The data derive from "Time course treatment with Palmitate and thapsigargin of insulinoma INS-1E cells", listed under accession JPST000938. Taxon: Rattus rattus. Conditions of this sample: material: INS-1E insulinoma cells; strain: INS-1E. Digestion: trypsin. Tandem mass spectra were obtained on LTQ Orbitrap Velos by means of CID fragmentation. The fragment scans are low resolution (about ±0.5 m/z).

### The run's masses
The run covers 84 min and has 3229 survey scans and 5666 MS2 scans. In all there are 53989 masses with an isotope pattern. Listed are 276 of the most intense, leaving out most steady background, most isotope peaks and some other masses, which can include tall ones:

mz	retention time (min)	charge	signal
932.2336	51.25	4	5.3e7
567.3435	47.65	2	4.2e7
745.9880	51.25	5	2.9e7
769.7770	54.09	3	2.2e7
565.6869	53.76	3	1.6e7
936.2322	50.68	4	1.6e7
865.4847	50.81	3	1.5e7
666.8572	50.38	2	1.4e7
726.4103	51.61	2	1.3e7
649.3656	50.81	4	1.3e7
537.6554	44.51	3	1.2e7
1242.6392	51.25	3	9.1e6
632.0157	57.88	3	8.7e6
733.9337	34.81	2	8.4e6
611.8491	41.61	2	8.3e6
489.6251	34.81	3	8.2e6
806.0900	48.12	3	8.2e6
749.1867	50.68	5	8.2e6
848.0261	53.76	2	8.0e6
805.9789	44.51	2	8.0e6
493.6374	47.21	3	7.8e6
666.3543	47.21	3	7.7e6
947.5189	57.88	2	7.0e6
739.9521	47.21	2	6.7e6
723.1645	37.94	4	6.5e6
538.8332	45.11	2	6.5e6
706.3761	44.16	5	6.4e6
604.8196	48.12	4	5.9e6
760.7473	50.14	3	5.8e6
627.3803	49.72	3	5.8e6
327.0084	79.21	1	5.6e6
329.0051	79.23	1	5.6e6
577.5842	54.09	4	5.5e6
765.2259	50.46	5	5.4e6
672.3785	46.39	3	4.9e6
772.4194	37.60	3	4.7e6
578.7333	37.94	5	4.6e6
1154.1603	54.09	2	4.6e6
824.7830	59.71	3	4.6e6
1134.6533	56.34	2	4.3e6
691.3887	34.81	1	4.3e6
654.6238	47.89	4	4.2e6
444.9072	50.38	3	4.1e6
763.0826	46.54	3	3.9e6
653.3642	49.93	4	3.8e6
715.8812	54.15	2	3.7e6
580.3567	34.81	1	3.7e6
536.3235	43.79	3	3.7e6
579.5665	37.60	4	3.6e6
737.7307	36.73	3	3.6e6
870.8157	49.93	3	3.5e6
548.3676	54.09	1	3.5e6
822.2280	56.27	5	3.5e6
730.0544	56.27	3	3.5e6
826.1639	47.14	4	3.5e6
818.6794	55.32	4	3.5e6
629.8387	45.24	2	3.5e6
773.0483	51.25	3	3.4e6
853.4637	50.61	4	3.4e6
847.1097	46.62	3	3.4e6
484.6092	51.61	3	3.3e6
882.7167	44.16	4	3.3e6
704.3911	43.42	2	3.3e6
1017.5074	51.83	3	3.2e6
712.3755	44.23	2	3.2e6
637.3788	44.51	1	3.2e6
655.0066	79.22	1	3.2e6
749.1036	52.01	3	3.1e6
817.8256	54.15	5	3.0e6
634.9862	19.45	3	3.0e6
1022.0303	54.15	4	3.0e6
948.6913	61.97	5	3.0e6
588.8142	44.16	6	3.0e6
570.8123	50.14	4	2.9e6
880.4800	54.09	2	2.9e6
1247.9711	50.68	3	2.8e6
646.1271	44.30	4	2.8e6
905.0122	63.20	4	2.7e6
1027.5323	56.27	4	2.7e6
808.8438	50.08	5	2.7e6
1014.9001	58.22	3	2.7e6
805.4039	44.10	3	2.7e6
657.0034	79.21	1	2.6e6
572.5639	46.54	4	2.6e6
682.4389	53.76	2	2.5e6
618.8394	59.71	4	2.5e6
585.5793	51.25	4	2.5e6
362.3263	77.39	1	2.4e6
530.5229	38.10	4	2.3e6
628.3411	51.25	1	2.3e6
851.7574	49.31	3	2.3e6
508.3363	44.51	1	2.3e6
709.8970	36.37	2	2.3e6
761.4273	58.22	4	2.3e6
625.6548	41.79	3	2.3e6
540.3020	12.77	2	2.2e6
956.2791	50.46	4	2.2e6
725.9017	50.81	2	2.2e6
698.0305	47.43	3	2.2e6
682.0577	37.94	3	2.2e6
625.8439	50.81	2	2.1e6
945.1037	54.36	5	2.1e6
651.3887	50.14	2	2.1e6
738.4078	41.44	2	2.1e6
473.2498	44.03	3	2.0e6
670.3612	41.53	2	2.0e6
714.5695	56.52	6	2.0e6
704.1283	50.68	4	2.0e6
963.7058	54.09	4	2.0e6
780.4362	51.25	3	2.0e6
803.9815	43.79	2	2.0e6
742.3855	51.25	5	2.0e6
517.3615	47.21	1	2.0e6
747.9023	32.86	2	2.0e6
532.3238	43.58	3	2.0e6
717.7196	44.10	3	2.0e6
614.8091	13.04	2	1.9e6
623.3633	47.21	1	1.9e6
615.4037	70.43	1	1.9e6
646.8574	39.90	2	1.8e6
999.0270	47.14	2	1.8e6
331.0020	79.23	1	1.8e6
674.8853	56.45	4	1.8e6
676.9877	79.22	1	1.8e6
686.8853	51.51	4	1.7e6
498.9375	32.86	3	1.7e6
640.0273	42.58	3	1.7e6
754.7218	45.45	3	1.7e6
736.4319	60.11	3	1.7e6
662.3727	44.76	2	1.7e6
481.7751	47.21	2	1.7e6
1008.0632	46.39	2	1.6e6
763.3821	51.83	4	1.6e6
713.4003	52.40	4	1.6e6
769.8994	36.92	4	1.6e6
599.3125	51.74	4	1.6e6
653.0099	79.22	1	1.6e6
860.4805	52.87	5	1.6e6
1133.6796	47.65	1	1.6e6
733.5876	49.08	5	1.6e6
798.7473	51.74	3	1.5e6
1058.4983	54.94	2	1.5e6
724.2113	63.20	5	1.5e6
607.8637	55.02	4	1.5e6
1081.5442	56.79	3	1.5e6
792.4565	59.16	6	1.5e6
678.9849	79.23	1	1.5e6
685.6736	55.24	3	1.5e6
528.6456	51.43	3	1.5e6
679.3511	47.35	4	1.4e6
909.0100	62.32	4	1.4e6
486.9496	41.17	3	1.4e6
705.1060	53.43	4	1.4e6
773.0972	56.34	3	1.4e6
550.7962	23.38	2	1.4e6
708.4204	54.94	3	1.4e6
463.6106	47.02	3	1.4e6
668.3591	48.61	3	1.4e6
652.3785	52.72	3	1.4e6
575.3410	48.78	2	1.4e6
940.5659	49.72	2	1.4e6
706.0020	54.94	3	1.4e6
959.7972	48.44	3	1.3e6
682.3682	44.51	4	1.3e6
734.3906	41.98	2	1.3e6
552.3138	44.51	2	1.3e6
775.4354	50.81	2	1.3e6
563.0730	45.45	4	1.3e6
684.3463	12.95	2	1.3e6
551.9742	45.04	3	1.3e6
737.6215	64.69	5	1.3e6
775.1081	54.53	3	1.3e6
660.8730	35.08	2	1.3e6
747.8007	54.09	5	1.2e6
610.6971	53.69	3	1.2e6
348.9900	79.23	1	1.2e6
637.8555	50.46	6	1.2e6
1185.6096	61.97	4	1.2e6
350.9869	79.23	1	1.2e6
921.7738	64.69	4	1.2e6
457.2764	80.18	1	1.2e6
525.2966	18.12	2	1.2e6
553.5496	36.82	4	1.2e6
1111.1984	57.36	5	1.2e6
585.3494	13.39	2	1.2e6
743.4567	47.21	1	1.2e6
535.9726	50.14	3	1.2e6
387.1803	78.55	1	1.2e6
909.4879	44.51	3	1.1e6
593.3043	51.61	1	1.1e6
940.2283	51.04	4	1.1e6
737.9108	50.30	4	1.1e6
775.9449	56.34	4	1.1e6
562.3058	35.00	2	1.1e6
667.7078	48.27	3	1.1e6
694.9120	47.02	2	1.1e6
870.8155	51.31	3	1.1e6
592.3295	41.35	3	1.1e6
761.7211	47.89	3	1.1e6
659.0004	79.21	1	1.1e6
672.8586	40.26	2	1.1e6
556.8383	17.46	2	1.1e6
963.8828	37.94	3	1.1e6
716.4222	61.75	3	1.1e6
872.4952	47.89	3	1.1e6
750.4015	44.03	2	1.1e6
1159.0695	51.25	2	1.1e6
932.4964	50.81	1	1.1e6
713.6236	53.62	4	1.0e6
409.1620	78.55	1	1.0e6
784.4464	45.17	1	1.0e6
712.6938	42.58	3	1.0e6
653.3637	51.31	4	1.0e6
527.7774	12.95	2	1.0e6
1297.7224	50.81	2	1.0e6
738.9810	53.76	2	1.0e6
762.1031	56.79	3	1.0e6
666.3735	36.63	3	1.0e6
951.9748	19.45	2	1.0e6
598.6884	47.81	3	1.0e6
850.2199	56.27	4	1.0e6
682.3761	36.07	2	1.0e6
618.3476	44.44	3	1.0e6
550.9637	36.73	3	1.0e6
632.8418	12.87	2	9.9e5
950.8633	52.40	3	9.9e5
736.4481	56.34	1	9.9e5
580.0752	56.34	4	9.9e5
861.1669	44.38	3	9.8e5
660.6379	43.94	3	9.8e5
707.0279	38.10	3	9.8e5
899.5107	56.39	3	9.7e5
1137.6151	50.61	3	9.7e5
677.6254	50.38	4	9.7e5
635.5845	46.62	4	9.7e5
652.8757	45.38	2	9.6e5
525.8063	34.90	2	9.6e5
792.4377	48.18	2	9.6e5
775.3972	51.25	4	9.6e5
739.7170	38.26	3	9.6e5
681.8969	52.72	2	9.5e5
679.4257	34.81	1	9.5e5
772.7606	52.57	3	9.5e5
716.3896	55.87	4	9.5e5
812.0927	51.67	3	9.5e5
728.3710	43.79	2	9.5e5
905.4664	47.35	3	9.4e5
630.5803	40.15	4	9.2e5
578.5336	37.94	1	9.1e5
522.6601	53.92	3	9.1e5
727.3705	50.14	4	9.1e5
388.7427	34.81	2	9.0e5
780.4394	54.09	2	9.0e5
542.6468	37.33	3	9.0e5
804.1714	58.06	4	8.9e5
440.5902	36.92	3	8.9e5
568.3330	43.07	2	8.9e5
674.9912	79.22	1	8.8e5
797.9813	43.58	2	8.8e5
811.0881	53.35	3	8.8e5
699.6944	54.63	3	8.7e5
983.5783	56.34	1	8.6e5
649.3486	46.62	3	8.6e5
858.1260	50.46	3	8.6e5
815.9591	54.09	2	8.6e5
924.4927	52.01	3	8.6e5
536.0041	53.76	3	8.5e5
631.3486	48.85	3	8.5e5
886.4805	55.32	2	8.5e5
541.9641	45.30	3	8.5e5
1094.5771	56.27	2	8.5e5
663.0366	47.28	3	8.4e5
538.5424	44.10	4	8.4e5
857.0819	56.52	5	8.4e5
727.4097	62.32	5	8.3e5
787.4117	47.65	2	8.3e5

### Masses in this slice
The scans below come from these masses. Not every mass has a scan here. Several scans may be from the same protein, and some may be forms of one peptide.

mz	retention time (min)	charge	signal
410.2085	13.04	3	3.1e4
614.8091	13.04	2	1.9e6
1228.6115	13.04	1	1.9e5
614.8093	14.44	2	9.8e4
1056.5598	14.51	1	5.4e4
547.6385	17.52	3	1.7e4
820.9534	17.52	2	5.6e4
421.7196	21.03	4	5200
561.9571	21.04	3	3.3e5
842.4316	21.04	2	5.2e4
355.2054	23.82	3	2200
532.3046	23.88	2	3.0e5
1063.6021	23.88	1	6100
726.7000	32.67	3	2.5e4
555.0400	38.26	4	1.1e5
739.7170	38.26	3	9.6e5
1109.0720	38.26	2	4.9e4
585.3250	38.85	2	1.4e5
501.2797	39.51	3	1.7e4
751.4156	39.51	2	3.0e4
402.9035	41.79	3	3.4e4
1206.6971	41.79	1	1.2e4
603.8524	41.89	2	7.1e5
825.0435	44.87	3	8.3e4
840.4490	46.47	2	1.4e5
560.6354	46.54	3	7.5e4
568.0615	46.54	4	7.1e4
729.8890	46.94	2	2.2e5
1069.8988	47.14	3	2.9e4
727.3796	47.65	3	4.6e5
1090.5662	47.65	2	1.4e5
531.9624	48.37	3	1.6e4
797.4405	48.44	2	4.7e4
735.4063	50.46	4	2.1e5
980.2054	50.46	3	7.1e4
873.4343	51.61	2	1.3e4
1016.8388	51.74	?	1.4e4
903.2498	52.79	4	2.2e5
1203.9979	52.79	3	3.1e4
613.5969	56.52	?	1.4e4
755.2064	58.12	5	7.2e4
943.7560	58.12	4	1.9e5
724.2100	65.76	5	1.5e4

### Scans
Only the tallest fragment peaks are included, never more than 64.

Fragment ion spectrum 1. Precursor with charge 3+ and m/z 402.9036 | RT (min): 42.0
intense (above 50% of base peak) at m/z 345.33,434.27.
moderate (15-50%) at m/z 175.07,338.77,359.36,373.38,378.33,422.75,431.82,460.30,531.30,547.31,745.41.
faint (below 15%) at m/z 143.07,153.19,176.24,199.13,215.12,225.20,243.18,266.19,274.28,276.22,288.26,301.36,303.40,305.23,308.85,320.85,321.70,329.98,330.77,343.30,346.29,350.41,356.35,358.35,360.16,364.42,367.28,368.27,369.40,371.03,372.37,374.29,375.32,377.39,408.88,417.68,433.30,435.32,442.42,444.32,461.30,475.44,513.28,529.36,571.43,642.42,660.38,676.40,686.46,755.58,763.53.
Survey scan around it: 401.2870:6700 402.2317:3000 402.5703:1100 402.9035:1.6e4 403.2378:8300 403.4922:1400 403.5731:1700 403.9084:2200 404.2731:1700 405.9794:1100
Best hit: [iTRAQ8plex]-ELESVGIR [99%]
From: Developmentally-regulated GTP-binding protein 2 (Drg2, A6HF46, Rattus norvegicus)
Fragment assignments:
175.07,y1
288.26,y2
345.33,y3
444.32,y4
531.30,y5
266.19,y5++
660.38,y6
434.27,b1
547.31,b2
274.28,b2++
676.40,b3
338.77,b3++
763.53,b4
431.82,b5++
460.30,b6++
642.42,y6-H2O
378.33,y7-H2O++
529.36,b2-H2O
745.41,b4-H2O
373.38,b4-H2O++
422.75,b5-H2O++
435.32,b1 isotope

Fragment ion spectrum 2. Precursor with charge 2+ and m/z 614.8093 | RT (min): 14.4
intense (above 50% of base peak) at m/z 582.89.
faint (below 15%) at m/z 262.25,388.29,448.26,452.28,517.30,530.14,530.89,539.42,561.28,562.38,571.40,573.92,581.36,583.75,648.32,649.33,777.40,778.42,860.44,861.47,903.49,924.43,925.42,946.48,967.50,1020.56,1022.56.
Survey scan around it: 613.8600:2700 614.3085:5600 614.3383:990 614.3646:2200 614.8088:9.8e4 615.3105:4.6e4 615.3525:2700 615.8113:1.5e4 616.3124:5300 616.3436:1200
Best hit: [iTRAQ8plex]-M[Oxidation]ESLGERS [90%]
From: Isoform 2 of Glutaminase kidney isoform, mitochondrial (Gls, P13264-2, Rattus norvegicus)
Fragment assignments:
262.25,y2
648.32,y6
777.40,y7
452.28,b1
581.36,b2
967.50,b6
562.38,b7++
649.33,y6 isotope
778.42,y7 isotope

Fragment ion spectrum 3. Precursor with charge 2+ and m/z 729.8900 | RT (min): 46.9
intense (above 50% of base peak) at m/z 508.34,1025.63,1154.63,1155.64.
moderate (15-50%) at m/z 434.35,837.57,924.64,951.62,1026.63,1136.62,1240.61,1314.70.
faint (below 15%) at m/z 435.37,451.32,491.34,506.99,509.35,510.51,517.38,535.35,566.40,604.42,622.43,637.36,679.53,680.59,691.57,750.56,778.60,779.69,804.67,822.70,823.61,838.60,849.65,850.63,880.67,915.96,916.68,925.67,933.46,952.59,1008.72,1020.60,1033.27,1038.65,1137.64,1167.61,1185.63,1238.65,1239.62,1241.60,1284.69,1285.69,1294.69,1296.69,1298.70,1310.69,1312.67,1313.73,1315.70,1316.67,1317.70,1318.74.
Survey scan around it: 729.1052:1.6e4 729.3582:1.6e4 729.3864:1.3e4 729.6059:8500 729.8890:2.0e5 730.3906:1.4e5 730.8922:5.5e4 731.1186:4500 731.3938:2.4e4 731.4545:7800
Best hit: [iTRAQ8plex]-ETSSLESFVR [99%]
From: E3 ubiquitin-protein ligase (Hectd1, D3ZLS5, Rattus norvegicus)
Fragment assignments:
508.34,y4
637.36,y5
750.56,y6
837.57,y7
924.64,y8
1025.63,y9
434.35,b1
535.35,b2
622.43,b3
822.70,b5
951.62,b6
1038.65,b7
1185.63,b8
1284.69,b9
491.34,y4-NH3
517.38,b2-H2O
604.42,b3-H2O
691.57,b4-H2O
804.67,b5-H2O
1020.60,b7-H2O
1167.61,b8-H2O
435.37,b1 isotope
509.35,y4 isotope
823.61,b5 isotope
838.60,y7 isotope
925.67,y8 isotope
952.59,b6 isotope
1026.63,y9 isotope
1285.69,b9 isotope

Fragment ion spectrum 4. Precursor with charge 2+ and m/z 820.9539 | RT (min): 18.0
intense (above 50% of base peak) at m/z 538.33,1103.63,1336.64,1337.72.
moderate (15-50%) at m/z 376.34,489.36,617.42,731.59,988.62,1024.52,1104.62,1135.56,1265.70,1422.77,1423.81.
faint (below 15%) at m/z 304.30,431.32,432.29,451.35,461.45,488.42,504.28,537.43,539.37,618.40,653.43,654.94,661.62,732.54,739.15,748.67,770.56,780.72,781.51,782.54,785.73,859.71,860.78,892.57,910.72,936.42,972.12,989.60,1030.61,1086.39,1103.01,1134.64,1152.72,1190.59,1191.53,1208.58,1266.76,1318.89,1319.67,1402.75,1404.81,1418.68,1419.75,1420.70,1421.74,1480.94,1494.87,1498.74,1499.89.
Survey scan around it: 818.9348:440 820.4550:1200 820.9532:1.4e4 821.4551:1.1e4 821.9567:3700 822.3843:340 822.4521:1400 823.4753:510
Best hit: [iTRAQ8plex]-ALQNQEDSK[iTRAQ8plex] [99%]
From: G-patch domain and KOW motifs-containing protein (Gpkow, G3V8Z3, Rattus norvegicus)
Fragment assignments:
451.35,y1
538.33,y2
653.43,y3
782.54,y4
910.72,y5
1024.52,y6
1152.72,y7
1265.70,y8
376.34,b1
489.36,b2
617.42,b3
731.59,b4
859.71,b5
988.62,b6
1103.63,b7
1190.59,b8
892.57,y5-H2O
1134.64,y7-H2O
1135.56,y7-NH3
461.45,a2
539.37,y2 isotope
618.40,b3 isotope
732.54,b4 isotope
860.78,b5 isotope
989.60,b6 isotope
1104.62,b7 isotope
1191.53,b8 isotope
1266.76,y8 isotope

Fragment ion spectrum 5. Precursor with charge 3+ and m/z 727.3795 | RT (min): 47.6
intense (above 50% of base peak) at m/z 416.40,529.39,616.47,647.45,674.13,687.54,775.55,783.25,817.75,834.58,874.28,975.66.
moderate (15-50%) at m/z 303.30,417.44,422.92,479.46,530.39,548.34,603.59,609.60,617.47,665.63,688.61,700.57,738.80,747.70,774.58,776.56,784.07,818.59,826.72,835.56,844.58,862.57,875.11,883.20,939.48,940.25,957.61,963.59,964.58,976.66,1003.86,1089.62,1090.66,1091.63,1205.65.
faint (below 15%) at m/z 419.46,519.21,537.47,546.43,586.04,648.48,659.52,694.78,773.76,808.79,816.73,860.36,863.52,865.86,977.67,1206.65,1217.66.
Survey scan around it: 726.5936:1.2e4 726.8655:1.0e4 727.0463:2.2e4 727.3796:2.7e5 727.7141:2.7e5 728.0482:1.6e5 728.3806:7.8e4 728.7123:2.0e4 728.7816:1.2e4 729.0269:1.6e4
Best hit: [iTRAQ8plex]-NEVQSLNQEM[Oxidation]ASLLQR [99%]
From: Golgin subfamily A member 5 (Golga5, Q3ZU82, Rattus norvegicus)
Fragment assignments:
303.30,y2
416.40,y3
529.39,y4
616.47,y5
687.54,y6
834.58,y7
963.59,y8
1091.63,y9
546.43,y9++
1205.65,y10
603.59,y10++
419.46,b1
548.34,b2
647.45,b3
775.55,b4
862.57,b5
975.66,b6
1089.62,b7
1217.66,b8
609.60,b8++
674.13,b9++
747.70,b10++
783.25,b11++
826.72,b12++
883.20,b13++
1003.86,b15++
844.58,b5-H2O
957.61,b6-H2O
874.28,b13-H2O++
417.44,y3 isotope
617.47,y5 isotope
648.48,b3 isotope
688.61,y6 isotope
776.56,b4 isotope
835.56,y7 isotope
863.52,b5 isotope
964.58,y8 isotope
976.66,b6 isotope
1090.66,b7 isotope
1206.65,y10 isotope

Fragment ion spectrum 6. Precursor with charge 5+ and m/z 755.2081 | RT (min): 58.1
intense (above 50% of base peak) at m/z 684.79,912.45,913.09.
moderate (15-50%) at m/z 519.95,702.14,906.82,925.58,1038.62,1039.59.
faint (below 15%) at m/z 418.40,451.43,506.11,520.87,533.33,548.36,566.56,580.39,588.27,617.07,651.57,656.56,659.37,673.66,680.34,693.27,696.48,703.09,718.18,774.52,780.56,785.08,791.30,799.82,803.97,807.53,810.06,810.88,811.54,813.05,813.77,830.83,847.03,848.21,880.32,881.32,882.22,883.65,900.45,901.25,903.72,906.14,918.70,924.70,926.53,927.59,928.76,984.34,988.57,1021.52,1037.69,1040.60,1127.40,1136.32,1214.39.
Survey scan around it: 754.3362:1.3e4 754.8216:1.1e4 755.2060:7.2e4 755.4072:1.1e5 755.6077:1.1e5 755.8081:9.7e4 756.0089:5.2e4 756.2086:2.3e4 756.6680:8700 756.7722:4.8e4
Best hit: [iTRAQ8plex]-LDYDNIPTVVFSHPPIGTVGLTEDEAVHK[iTRAQ8plex] [99%]
From: Glutathione reductase (Gsr, A0A8I6A0A3, Rattus norvegicus)
Fragment assignments:
451.43,y1
617.07,y8++
912.45,y23+++
418.40,b1
533.33,b2
696.48,b3
811.54,b4
925.58,b5
1038.62,b6
519.95,b6++
1214.39,b20++
702.14,y10++ or y17+++
926.53,b5 isotope
1039.59,b6 isotope

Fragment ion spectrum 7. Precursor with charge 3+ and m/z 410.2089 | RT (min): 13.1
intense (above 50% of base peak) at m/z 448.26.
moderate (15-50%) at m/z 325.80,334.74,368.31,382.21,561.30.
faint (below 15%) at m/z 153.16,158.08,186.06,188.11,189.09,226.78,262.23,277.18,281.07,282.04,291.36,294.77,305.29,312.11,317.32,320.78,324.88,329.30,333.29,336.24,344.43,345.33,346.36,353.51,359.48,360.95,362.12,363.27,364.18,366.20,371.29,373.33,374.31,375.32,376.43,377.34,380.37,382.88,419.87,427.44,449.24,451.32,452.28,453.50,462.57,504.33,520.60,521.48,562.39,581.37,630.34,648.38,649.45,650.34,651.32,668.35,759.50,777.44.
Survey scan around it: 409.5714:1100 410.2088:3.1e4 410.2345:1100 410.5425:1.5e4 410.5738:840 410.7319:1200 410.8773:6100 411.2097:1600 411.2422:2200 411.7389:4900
Same neutral mass as scan 2, at another charge. Recurring here: scan 2's b1, b2, y2, y6 and y7.
Best hit: [iTRAQ8plex]-M[Oxidation]ESLGERS [99%]
From: Isoform 2 of Glutaminase kidney isoform, mitochondrial (Gls, P13264-2, Rattus norvegicus)
Fragment assignments:
262.23,y2
448.26,y4
561.30,y5
648.38,y6
777.44,y7
452.28,b1
581.37,b2
668.35,b3
334.74,b3++
650.34,b3-H2O
382.21,b4-H2O++
449.24,y4 isotope
651.32,b3-H2O isotope

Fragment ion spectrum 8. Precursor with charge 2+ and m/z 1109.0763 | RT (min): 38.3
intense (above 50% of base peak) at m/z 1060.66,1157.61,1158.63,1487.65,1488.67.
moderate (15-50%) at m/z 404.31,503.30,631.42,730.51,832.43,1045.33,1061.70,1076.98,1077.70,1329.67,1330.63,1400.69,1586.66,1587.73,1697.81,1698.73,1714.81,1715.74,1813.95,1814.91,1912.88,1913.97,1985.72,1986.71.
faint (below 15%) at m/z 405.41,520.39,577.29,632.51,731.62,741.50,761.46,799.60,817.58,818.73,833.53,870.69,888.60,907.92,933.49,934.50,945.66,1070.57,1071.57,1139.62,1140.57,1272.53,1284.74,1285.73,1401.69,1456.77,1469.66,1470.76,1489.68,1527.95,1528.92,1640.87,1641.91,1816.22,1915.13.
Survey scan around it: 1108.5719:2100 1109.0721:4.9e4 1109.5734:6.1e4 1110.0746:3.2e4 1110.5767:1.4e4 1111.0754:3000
Best hit: [iTRAQ8plex]-VVQVSAGDSHTAALTEDGR [99%]
From: Regulator of chromosome condensation 1 (Rcc1, A0A8I6AEW5, Rattus norvegicus)
Fragment assignments:
577.29,y5
761.46,y7
832.43,y8
933.49,y9
1070.57,y10
1157.61,y11
1272.53,y12
1329.67,y13
1400.69,y14
1487.65,y15
1586.66,y16
1714.81,y17
1813.95,y18
907.92,y18++
404.31,b1
503.30,b2
631.42,b3
730.51,b4
817.58,b5
888.60,b6
945.66,b7
1060.66,b8
1284.74,b10
1456.77,b12
1527.95,b13
1640.87,b14
1139.62,y11-H2O
1140.57,y11-NH3
1469.66,y15-H2O
1697.81,y17-NH3
799.60,b5-H2O
870.69,b6-H2O
405.41,b1 isotope
632.51,b3 isotope
731.62,b4 isotope
818.73,b5 isotope
833.53,y8 isotope
934.50,y9 isotope
1061.70,b8 isotope
1071.57,y10 isotope
1158.63,y11 isotope
1285.73,b10 isotope
1330.63,y13 isotope
1401.69,y14 isotope
1488.67,y15 isotope
1587.73,y16 isotope
1641.91,b14 isotope
1698.73,y17-NH3 isotope
1715.74,y17 isotope
1814.91,y18 isotope

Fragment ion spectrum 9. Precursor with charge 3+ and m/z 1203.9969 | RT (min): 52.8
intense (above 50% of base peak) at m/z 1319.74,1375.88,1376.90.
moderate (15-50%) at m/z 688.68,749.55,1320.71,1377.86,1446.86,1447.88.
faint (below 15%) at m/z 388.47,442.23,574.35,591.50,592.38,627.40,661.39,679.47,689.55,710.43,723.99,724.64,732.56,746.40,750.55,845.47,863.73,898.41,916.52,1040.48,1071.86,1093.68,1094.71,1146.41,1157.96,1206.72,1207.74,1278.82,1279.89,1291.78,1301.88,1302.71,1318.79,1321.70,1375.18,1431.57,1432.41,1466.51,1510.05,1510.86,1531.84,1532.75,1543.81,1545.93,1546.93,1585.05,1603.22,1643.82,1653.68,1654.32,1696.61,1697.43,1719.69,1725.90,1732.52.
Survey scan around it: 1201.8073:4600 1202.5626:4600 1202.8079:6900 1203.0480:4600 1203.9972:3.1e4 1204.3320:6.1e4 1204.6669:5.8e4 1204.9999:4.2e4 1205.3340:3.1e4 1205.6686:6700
Best hit: [iTRAQ8plex]-TSVSPSTELLPDSTSEEVAPPK[iTRAQ8plex]PPLPGIR [99%]
From: CRK SH3-binding GNRP (Rapgef1, F1M8L9, Rattus norvegicus)
Fragment assignments:
442.23,y4
749.55,y7
591.50,y8++
1278.82,y9
1375.88,y10
688.68,y10++
1446.86,y11
723.99,y11++
1545.93,y12
1146.41,y19++
1466.51,y25++
1510.05,y26++
592.38,b3
679.47,b4
1093.68,b8
1206.72,b9
1319.74,b10
1531.84,b12
1431.57,b22++
1585.05,b25++
732.56,y7-NH3
574.35,b3-H2O
661.39,b4-H2O
845.47,b6-H2O
1653.68,b27-NH3++
1291.78,a10
750.55,y7 isotope
1094.71,b8 isotope
1207.74,b9 isotope
1279.89,y9 isotope
1320.71,b10 isotope
1376.90,y10 isotope
1447.88,y11 isotope
1532.75,b12 isotope
1546.93,y12 isotope

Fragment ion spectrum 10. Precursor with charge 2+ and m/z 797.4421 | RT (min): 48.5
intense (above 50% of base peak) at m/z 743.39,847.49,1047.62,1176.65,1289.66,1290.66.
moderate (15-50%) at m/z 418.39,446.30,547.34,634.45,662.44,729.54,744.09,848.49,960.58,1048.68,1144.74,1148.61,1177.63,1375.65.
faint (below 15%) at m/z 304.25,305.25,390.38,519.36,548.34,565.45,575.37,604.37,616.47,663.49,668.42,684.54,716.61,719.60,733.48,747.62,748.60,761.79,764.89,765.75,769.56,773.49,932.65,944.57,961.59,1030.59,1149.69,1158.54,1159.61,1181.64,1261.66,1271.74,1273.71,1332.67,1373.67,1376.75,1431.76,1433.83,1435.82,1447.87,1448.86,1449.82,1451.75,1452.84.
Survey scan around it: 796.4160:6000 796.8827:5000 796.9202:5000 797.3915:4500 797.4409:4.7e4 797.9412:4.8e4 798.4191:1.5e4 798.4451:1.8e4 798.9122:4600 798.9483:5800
Best hit: [iTRAQ8plex]-LESLGQSELASR [99%]
From: Maspardin (Spg21, Q5XIC4, Rattus norvegicus)
Fragment assignments:
446.30,y4
575.37,y5
662.44,y6
847.49,y8
960.58,y9
1047.62,y10
1176.65,y11
418.39,b1
547.34,b2
634.45,b3
747.62,b4
932.65,b6
1148.61,b8
1261.66,b9
1332.67,b10
773.49,y7-NH3
1030.59,y10-NH3
616.47,b3-H2O
729.54,b4-H2O
390.38,a1
519.36,a2
719.60,a4
548.34,b2 isotope
663.49,y6 isotope
748.60,b4 isotope
848.49,y8 isotope
961.59,y9 isotope
1048.68,y10 isotope
1149.69,b8 isotope
1177.63,y11 isotope

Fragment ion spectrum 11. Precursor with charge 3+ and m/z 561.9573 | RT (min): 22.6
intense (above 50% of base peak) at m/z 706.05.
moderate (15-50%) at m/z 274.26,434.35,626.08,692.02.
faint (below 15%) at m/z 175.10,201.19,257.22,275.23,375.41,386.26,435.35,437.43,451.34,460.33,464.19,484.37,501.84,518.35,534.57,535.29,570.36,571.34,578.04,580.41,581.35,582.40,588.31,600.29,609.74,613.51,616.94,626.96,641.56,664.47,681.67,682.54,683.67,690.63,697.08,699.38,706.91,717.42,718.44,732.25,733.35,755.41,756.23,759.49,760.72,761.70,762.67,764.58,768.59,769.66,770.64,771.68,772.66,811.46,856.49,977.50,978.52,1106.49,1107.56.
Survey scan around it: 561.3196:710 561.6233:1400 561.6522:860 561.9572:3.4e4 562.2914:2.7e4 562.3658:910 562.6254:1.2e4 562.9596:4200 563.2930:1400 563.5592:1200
Best hit: [iTRAQ8plex]-EFTEREQGEVR [99%]
From: Ubiquitin carboxyl-terminal hydrolase isozyme L1 (Uchl1, Q00981, Rattus norvegicus)
Fragment assignments:
175.10,y1
274.26,y2
460.33,y4
588.31,y5
717.42,y6
437.43,y7++
501.84,y8++
626.08,y10++
434.35,b1
581.35,b2
811.46,b4
484.37,b5++
641.56,b8++
706.05,b9++
755.41,b10++
257.22,y2-NH3
386.26,y3-NH3
570.36,y5-H2O
699.38,y6-H2O
856.49,y7-NH3
664.47,b3-H2O
435.35,b1 isotope
582.40,b2 isotope
718.44,y6 isotope

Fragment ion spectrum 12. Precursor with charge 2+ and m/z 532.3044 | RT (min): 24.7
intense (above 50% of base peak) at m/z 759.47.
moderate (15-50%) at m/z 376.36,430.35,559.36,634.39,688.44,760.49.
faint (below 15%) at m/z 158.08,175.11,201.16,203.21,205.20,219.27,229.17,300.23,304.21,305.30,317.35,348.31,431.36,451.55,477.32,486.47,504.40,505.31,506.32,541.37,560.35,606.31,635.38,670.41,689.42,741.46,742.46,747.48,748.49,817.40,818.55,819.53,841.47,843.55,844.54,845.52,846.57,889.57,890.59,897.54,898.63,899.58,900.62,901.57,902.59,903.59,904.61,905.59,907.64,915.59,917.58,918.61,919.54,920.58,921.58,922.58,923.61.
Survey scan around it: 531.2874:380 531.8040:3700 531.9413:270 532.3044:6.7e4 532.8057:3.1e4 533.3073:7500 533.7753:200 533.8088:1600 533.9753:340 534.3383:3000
Best hit: [iTRAQ8plex]-AEELAAR [90%]
From: UBX domain-containing protein 1 (Ubxn1, Q499N6, Rattus norvegicus)
Fragment assignments:
175.11,y1
317.35,y3
430.35,y4
559.36,y5
688.44,y6
376.36,b1
505.31,b2
634.39,b3
747.48,b4
818.55,b5
889.57,b6
229.17,y2-NH3
300.23,y3-NH3
541.37,y5-H2O
670.41,y6-H2O
348.31,a1
477.32,a2
606.31,a3
431.36,y4 isotope
506.32,b2 isotope
560.35,y5 isotope
635.38,b3 isotope
689.42,y6 isotope
748.49,b4 isotope
819.53,b5 isotope
890.59,b6 isotope

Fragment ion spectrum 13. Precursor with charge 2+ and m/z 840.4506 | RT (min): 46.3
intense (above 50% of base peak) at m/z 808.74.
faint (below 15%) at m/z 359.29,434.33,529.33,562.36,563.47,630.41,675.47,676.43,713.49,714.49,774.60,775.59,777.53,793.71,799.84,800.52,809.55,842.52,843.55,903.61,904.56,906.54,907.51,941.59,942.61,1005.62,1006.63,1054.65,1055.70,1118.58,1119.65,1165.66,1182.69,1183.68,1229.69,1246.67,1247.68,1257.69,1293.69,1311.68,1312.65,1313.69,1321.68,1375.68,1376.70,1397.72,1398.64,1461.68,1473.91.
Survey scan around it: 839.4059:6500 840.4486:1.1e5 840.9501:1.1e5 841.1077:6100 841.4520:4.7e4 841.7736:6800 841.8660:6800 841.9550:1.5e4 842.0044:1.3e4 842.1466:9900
Best hit: [iTRAQ8plex]-EQLVEM[Oxidation]TGLSPR [90%]
From: Insulin gene enhancer protein ISL-1 (Isl1, P61374, Rattus norvegicus) (or a close relative)
Fragment assignments:
359.29,y3
777.53,y7
906.54,y8
1005.62,y9
1246.67,y11
434.33,b1
562.36,b2
675.47,b3
774.60,b4
903.61,b5
563.47,b2 isotope
676.43,b3 isotope
775.59,b4 isotope
904.56,b5 isotope
907.51,y8 isotope
1006.63,y9 isotope
1247.68,y11 isotope

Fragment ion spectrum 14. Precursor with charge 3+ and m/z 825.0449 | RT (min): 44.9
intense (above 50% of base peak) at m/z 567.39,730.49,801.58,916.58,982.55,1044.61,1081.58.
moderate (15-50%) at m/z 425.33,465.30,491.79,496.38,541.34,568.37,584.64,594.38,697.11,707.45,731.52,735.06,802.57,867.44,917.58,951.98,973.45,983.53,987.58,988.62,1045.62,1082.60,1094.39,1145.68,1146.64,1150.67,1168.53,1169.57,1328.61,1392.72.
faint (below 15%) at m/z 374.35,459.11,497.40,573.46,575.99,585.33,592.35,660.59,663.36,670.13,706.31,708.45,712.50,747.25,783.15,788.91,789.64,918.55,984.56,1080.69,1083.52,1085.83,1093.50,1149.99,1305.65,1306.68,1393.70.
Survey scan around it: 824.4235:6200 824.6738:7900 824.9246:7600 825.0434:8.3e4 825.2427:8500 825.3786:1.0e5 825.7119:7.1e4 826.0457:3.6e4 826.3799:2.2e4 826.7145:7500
Best hit: [iTRAQ8plex]-C[Carbamidomethyl]ELC[Carbamidomethyl]DVSC[Carbamidomethyl]TGADAYAAHIR [99%]
From: Zinc finger RNA-binding protein (Zfr, A0A8L2RAI7, Rattus norvegicus)
Fragment assignments:
425.33,y3
496.38,y4
567.39,y5
730.49,y6
801.58,y7
916.58,y8
987.58,y9
1044.61,y10
1145.68,y11
573.46,y11++
1305.65,y12
1392.72,y13
697.11,y13++
465.30,b1
594.38,b2
707.45,b3
867.44,b4
982.55,b5
1081.58,b6
1168.53,b7
1328.61,b8
1093.50,b17++
1149.99,b18++
712.50,y6-H2O
735.06,b10-H2O++
497.40,y4 isotope
568.37,y5 isotope
708.45,b3 isotope
731.52,y6 isotope
802.57,y7 isotope
917.58,y8 isotope
983.53,b5 isotope
988.62,y9 isotope
1045.62,y10 isotope
1082.60,b6 isotope
1146.64,y11 isotope
1169.57,b7 isotope
1306.68,y12 isotope
1393.70,y13 isotope

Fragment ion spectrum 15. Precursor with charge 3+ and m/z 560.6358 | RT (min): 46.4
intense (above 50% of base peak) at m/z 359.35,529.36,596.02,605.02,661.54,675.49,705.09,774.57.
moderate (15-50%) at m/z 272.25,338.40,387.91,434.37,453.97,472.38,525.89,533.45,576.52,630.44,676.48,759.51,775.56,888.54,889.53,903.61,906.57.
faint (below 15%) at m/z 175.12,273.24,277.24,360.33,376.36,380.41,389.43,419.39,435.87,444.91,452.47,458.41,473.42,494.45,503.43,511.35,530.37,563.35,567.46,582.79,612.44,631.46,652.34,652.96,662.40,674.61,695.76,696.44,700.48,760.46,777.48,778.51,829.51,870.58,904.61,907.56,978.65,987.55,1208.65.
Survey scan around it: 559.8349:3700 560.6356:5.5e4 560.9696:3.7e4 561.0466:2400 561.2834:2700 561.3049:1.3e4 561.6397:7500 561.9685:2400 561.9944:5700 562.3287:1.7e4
The same neutral mass as scan 13, in a different charge state and at about the same time. Shared peaks include that scan's b1, b3, b4, b5, y3, y7 and y8.
Best hit: [iTRAQ8plex]-EQLVEM[Oxidation]TGLSPR [99%]
From: Insulin gene enhancer protein ISL-1 (Isl1, P61374, Rattus norvegicus) (or a close relative)
Fragment assignments:
175.12,y1
272.25,y2
359.35,y3
472.38,y4
529.36,y5
630.44,y6
777.48,y7
389.43,y7++
906.57,y8
453.97,y8++
503.43,y9++
434.37,b1
675.49,b3
338.40,b3++
774.57,b4
387.91,b4++
903.61,b5
452.47,b5++
525.89,b6++
576.52,b7++
1208.65,b8
605.02,b8++
661.54,b9++
705.09,b10++
511.35,y5-H2O
612.44,y6-H2O
759.51,y7-H2O
380.41,y7-H2O++
444.91,y8-H2O++
987.55,y9-H2O
494.45,y9-H2O++
567.46,b7-H2O++
596.02,b8-H2O++
360.33,y3 isotope
473.42,y4 isotope
530.37,y5 isotope
631.46,y6 isotope
676.48,b3 isotope
775.56,b4 isotope
778.51,y7 isotope
904.61,b5 isotope
907.56,y8 isotope

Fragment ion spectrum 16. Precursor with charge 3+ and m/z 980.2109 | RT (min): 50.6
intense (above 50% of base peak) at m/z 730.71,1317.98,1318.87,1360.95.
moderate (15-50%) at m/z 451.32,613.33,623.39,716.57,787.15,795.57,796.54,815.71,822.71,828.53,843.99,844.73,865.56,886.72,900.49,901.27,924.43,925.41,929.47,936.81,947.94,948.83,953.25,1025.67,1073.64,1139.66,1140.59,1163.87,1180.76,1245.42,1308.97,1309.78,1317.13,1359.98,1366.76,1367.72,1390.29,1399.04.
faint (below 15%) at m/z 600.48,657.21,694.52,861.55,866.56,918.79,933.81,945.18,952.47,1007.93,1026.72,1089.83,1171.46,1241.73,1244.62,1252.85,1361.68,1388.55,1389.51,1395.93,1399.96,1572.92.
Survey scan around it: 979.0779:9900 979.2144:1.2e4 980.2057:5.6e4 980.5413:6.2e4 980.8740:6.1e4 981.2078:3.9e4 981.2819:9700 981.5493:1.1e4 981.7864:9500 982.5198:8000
Best hit: [Acetyl]-VEADRPGK[iTRAQ8plex]LFIGGLNTETNEK[iTRAQ8plex] [90%]
From: RNA-binding motif protein, X chromosome (Rbmx, Q4V898, Rattus norvegicus) (or a close relative)
Fragment assignments:
451.32,y1
694.52,y3
795.57,y4
924.43,y5
1025.67,y6
1139.66,y7
1252.85,y8
1309.78,y9
1366.76,y10
1163.87,y16++
1241.73,y17++
828.53,y17+++
613.33,b5
600.48,b8++
657.21,b9++
730.71,b10++
1572.92,b11
787.15,b11++
815.71,b12++
843.99,b13++
900.49,b14++
1244.62,b20++
948.83,b15-H2O++
796.54,y4 isotope
1026.72,y6 isotope
1140.59,y7 isotope
1367.72,y10 isotope

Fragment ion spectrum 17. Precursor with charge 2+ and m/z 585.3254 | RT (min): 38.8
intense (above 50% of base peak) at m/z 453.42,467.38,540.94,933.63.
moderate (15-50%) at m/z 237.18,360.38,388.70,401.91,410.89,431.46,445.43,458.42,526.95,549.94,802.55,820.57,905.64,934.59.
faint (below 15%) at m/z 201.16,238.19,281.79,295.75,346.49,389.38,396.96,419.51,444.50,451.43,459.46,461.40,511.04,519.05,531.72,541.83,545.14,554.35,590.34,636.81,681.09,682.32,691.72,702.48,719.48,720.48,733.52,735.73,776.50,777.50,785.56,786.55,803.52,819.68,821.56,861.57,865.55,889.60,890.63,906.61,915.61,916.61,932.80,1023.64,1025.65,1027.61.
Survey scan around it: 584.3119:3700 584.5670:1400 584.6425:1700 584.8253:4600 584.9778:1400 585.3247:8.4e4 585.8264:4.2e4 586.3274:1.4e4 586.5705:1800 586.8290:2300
Best hit: [iTRAQ8plex]-REETIFA [99%]
From: Probable ATP-dependent RNA helicase DDX23 (Ddx23, A6KC96, Rattus norvegicus)
Fragment assignments:
237.18,y2
451.43,y4
461.40,b1
590.34,b2
719.48,b3
820.57,b4
410.89,b4++
933.63,b5
467.38,b5++
540.94,b6++
702.48,b3-NH3
802.55,b4-H2O
915.61,b5-H2O
916.61,b5-NH3
905.64,a5
720.48,b3 isotope
821.56,b4 isotope
934.59,b5 isotope

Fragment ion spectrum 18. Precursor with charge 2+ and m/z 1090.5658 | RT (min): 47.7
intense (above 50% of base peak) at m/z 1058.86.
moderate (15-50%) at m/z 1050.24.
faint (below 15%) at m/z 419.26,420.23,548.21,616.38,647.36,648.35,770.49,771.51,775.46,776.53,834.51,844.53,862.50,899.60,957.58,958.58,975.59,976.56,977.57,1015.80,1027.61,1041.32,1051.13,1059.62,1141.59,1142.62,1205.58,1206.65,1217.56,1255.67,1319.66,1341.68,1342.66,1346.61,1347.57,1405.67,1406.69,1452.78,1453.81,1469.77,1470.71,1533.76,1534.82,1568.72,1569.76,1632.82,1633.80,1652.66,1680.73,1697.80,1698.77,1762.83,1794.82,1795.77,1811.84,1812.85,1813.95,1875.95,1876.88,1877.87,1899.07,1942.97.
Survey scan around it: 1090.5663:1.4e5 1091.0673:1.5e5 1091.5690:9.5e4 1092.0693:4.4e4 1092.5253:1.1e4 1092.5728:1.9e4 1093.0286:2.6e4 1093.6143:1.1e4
The same neutral mass as scan 5, in a different charge state and at about the same time. Recurring here: scan 5's b2, b3, b4, b5, b6, b8, y5 and y10.
Best hit: [iTRAQ8plex]-NEVQSLNQEM[Oxidation]ASLLQR [99%]
From: Golgin subfamily A member 5 (Golga5, Q3ZU82, Rattus norvegicus)
Fragment assignments:
616.38,y5
1205.58,y10
1405.67,y12
1533.76,y13
1632.82,y14
419.26,b1
548.21,b2
647.36,b3
775.46,b4
862.50,b5
975.59,b6
1217.56,b8
1346.61,b9
844.53,b5-H2O
957.58,b6-H2O
648.35,b3 isotope
776.53,b4 isotope
976.56,b6 isotope
1206.65,y10 isotope
1347.57,b9 isotope
1406.69,y12 isotope
1534.82,y13 isotope

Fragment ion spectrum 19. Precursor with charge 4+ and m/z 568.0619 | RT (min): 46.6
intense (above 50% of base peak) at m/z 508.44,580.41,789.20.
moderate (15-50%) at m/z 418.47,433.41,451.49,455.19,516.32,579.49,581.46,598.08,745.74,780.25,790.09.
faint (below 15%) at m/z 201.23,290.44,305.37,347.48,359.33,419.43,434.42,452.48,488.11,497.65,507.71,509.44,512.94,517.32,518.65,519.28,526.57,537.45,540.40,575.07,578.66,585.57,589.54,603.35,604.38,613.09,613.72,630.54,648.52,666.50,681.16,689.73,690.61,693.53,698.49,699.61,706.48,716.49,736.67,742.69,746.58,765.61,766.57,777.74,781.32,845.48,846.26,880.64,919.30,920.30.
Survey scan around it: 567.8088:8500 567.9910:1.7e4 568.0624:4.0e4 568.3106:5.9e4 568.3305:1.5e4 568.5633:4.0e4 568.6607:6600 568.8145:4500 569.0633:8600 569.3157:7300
Best hit: [iTRAQ8plex]-QFLSETE[Dehydrated]K[iTRAQ8plex]LSPEDR [50%]; [iTRAQ8plex]-QFLSET[Dehydrated]EK[iTRAQ8plex]LSPEDR [35%]; something unlisted [15%]
From: Ubiquitin carboxyl-terminal hydrolase isozyme L1 (Uchl1, Q00981, Rattus norvegicus)
Fragment assignments (first sequence):
516.32,y4
603.35,y5
716.49,y6
575.07,y7++
630.54,y8++
681.16,y9++
745.74,y10++
789.20,y11++
526.57,y11+++
845.48,y12++
919.30,y13++
433.41,b1
580.41,b2
693.53,b3
777.74,b8++
698.49,y6-H2O
434.42,b1 isotope
517.32,y4 isotope
581.46,b2 isotope
604.38,y5 isotope

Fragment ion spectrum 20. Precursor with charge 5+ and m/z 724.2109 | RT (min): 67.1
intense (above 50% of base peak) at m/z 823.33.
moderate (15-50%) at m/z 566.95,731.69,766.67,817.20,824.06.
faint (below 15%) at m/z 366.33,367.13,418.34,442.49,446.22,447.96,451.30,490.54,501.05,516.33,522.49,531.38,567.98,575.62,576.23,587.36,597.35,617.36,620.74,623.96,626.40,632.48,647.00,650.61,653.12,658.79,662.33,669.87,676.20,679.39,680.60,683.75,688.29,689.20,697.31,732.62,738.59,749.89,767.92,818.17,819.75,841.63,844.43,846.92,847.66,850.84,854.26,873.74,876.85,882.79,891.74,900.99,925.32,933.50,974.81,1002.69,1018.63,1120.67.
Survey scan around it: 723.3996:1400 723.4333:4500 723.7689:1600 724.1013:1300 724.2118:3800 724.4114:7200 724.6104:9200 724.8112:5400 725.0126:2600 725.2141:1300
Best hit: [iTRAQ8plex]-LTLVC[Carbamidomethyl]STAPGPLELDLTGDLESFK[iTRAQ8plex]K[iTRAQ8plex] [99%]
From: Rho GDP-dissociation inhibitor 1 (Arhgdia, Q5XI73, Rattus norvegicus)
Fragment assignments:
451.30,y1
516.33,y3++
766.67,y8++
817.20,y9++
823.33,y17+++
846.92,y18+++
418.34,b1
632.48,b3
731.69,b4
873.74,y10++ or b5-H2O
732.62,b4 isotope

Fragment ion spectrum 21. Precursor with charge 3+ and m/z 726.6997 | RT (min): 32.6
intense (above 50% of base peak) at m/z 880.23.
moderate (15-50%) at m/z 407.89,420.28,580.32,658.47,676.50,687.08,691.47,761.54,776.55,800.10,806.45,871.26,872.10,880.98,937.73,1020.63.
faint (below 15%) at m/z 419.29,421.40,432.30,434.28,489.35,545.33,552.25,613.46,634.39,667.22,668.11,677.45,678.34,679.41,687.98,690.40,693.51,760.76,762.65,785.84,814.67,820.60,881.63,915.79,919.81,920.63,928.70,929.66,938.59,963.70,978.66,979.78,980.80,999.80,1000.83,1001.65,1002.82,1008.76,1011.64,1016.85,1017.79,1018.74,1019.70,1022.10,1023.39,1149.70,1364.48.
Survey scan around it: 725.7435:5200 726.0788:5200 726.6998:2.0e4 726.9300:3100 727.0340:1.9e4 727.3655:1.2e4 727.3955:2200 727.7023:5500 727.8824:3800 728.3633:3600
Best hit: [iTRAQ8plex]-DC[Carbamidomethyl]PENQNSDRIITVGR [99%]
From: Zinc finger CCHC domain-containing protein 9 (Zcchc9, Q5XII6, Rattus norvegicus)
Fragment assignments:
432.30,y4
545.33,y5
658.47,y6
814.67,y7
407.89,y7++
687.08,y12++
800.10,y14++
880.23,y15++
420.28,b1
580.32,b2
806.45,b4
1364.48,b9
1002.82,b15++
552.25,a2
421.40,b1 isotope

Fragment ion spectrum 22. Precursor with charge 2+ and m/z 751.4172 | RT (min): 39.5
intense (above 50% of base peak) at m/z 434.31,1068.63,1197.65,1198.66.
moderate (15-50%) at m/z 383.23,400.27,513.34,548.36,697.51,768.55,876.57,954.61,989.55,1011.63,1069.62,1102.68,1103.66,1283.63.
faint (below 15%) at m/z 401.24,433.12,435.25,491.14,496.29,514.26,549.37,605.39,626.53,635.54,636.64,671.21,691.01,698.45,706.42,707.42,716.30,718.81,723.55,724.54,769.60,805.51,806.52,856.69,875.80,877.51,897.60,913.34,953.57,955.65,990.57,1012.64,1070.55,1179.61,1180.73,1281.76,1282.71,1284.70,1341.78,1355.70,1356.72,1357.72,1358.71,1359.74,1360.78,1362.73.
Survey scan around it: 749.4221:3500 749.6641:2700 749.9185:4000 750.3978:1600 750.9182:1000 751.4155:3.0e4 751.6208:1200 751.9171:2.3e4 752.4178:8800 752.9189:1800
Best hit: [iTRAQ8plex]-EGGGEAALLPGAR [99%]
From: Induced myeloid leukemia cell differentiation protein Mcl-1 homolog (Mcl1, Q9Z1P3, Rattus norvegicus)
Fragment assignments:
400.27,y4
513.34,y5
626.53,y6
697.51,y7
768.55,y8
897.60,y9
954.61,y10
1011.63,y11
1068.63,y12
434.31,b1
548.36,b3
605.39,b4
805.51,b6
876.57,b7
989.55,b8
1102.68,b9
383.23,y4-NH3
496.29,y5-NH3
716.30,b5-H2O
706.42,a5
401.24,y4 isotope
435.25,b1 isotope
514.26,y5 isotope
549.37,b3 isotope
698.45,y7 isotope
769.60,y8 isotope
806.52,b6 isotope
877.51,b7 isotope
955.65,y10 isotope
990.57,b8 isotope
1012.64,y11 isotope
1069.62,y12 isotope
1103.66,b9 isotope

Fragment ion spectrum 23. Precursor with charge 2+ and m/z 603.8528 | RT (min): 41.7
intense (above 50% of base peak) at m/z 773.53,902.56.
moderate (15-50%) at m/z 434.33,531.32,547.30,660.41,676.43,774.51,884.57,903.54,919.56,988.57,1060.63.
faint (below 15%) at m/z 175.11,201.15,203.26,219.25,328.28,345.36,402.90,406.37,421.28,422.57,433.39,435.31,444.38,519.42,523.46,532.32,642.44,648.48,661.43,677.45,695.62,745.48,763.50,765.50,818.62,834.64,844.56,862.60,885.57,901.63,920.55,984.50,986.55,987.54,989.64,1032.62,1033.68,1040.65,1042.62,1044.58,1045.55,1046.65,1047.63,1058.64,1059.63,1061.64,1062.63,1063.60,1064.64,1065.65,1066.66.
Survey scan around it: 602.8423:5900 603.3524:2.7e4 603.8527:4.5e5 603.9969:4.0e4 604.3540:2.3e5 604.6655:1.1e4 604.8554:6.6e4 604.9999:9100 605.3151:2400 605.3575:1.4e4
Same neutral mass as scan 1, in a different charge state and at about the same time. Recurring here: scan 1's b2, b3, b4, y1, y3, y4, y5 and y6.
Best hit: [iTRAQ8plex]-ELESVGIR [99%]
From: Developmentally-regulated GTP-binding protein 2 (Drg2, A6HF46, Rattus norvegicus)
Fragment assignments:
175.11,y1
345.36,y3
444.38,y4
531.32,y5
660.41,y6
773.53,y7
434.33,b1
547.30,b2
676.43,b3
763.50,b4
862.60,b5
919.56,b6
1032.62,b7
328.28,y3-NH3
642.44,y6-H2O
745.48,b4-H2O
844.56,b5-H2O
901.63,b6-H2O
406.37,a1
519.42,a2
648.48,a3
435.31,b1 isotope
532.32,y5 isotope
661.43,y6 isotope
677.45,b3 isotope
774.51,y7 isotope
920.55,b6 isotope
1033.68,b7 isotope

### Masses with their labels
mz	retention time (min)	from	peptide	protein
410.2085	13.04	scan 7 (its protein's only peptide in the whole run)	[iTRAQ8plex]-M[Oxidation]ESLGERS	Gls (rests on one peptide)
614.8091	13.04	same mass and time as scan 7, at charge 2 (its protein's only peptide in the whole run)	[iTRAQ8plex]-M[Oxidation]ESLGERS	Gls (rests on one peptide)
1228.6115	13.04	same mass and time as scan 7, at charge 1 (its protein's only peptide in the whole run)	[iTRAQ8plex]-M[Oxidation]ESLGERS	Gls (rests on one peptide)
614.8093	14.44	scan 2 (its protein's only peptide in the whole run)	[iTRAQ8plex]-M[Oxidation]ESLGERS	Gls (rests on one peptide)
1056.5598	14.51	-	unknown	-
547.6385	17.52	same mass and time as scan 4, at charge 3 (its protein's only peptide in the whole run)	[iTRAQ8plex]-ALQNQEDSK[iTRAQ8plex]	Gpkow (rests on one peptide)
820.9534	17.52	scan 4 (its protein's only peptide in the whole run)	[iTRAQ8plex]-ALQNQEDSK[iTRAQ8plex]	Gpkow (rests on one peptide)
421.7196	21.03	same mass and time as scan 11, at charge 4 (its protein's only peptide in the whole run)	[iTRAQ8plex]-EFTEREQGEVR	Uchl1 (rests on one peptide)
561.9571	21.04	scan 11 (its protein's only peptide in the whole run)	[iTRAQ8plex]-EFTEREQGEVR	Uchl1 (rests on one peptide)
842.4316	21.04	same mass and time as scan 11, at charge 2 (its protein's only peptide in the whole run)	[iTRAQ8plex]-EFTEREQGEVR	Uchl1 (rests on one peptide)
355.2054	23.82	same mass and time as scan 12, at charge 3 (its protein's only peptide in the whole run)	[iTRAQ8plex]-AEELAAR	Ubxn1 (rests on one peptide)
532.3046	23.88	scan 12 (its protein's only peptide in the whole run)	[iTRAQ8plex]-AEELAAR	Ubxn1 (rests on one peptide)
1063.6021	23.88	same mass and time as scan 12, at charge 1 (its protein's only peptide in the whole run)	[iTRAQ8plex]-AEELAAR	Ubxn1 (rests on one peptide)
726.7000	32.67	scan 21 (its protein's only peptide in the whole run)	[iTRAQ8plex]-DC[Carbamidomethyl]PENQNSDRIITVGR	Zcchc9 (rests on one peptide)
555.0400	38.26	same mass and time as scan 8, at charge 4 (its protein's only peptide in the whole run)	[iTRAQ8plex]-VVQVSAGDSHTAALTEDGR	Rcc1 (rests on one peptide)
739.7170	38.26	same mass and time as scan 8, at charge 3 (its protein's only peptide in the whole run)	[iTRAQ8plex]-VVQVSAGDSHTAALTEDGR	Rcc1 (rests on one peptide)
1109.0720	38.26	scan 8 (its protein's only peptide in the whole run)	[iTRAQ8plex]-VVQVSAGDSHTAALTEDGR	Rcc1 (rests on one peptide)
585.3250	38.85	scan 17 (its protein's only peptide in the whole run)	[iTRAQ8plex]-REETIFA	Ddx23 (rests on one peptide)
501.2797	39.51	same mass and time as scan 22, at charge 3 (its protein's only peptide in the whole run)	[iTRAQ8plex]-EGGGEAALLPGAR	Mcl1 (rests on one peptide)
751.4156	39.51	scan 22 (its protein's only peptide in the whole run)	[iTRAQ8plex]-EGGGEAALLPGAR	Mcl1 (rests on one peptide)
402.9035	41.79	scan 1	[iTRAQ8plex]-ELESVGIR	Drg2
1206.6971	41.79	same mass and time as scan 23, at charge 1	[iTRAQ8plex]-ELESVGIR	Drg2
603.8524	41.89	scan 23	[iTRAQ8plex]-ELESVGIR	Drg2
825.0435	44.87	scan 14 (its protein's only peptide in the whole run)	[iTRAQ8plex]-C[Carbamidomethyl]ELC[Carbamidomethyl]DVSC[Carbamidomethyl]TGADAYAAHIR	Zfr (rests on one peptide)
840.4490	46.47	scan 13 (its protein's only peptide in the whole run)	[iTRAQ8plex]-EQLVEM[Oxidation]TGLSPR	Isl1 (or a close relative) (rests on one peptide)
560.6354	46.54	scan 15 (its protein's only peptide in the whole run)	[iTRAQ8plex]-EQLVEM[Oxidation]TGLSPR	Isl1 (or a close relative) (rests on one peptide)
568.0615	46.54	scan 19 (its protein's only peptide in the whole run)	[iTRAQ8plex]-QFLSETE[Dehydrated]K[iTRAQ8plex]LSPEDR (site uncertain)	Uchl1 (rests on one peptide)
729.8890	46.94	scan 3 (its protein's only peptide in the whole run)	[iTRAQ8plex]-ETSSLESFVR	Hectd1 (rests on one peptide)
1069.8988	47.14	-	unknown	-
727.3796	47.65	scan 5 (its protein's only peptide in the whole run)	[iTRAQ8plex]-NEVQSLNQEM[Oxidation]ASLLQR	Golga5 (rests on one peptide)
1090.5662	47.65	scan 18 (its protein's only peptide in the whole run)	[iTRAQ8plex]-NEVQSLNQEM[Oxidation]ASLLQR	Golga5 (rests on one peptide)
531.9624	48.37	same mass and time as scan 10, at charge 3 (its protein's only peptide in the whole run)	[iTRAQ8plex]-LESLGQSELASR	Spg21 (rests on one peptide)
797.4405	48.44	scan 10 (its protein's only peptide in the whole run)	[iTRAQ8plex]-LESLGQSELASR	Spg21 (rests on one peptide)
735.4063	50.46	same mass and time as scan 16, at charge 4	[Acetyl]-VEADRPGK[iTRAQ8plex]LFIGGLNTETNEK[iTRAQ8plex]	Rbmx (or a close relative)
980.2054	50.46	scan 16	[Acetyl]-VEADRPGK[iTRAQ8plex]LFIGGLNTETNEK[iTRAQ8plex]	Rbmx (or a close relative)
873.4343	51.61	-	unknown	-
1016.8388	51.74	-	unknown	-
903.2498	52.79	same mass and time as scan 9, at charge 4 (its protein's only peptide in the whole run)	[iTRAQ8plex]-TSVSPSTELLPDSTSEEVAPPK[iTRAQ8plex]PPLPGIR	Rapgef1 (rests on one peptide)
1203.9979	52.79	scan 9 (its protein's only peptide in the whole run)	[iTRAQ8plex]-TSVSPSTELLPDSTSEEVAPPK[iTRAQ8plex]PPLPGIR	Rapgef1 (rests on one peptide)
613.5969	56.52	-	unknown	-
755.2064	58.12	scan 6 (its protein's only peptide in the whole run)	[iTRAQ8plex]-LDYDNIPTVVFSHPPIGTVGLTEDEAVHK[iTRAQ8plex]	Gsr (rests on one peptide)
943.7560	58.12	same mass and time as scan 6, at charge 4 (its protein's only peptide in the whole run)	[iTRAQ8plex]-LDYDNIPTVVFSHPPIGTVGLTEDEAVHK[iTRAQ8plex]	Gsr (rests on one peptide)
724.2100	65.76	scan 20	[iTRAQ8plex]-LTLVC[Carbamidomethyl]STAPGPLELDLTGDLESFK[iTRAQ8plex]K[iTRAQ8plex]	Arhgdia

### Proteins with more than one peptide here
- Scans 11 and 19: 2 peptides of Ubiquitin carboxyl-terminal hydrolase isozyme L1 (Uchl1, Q00981, Rattus norvegicus). These scans cover residues 116-129 and 203-213 of its 223 residues.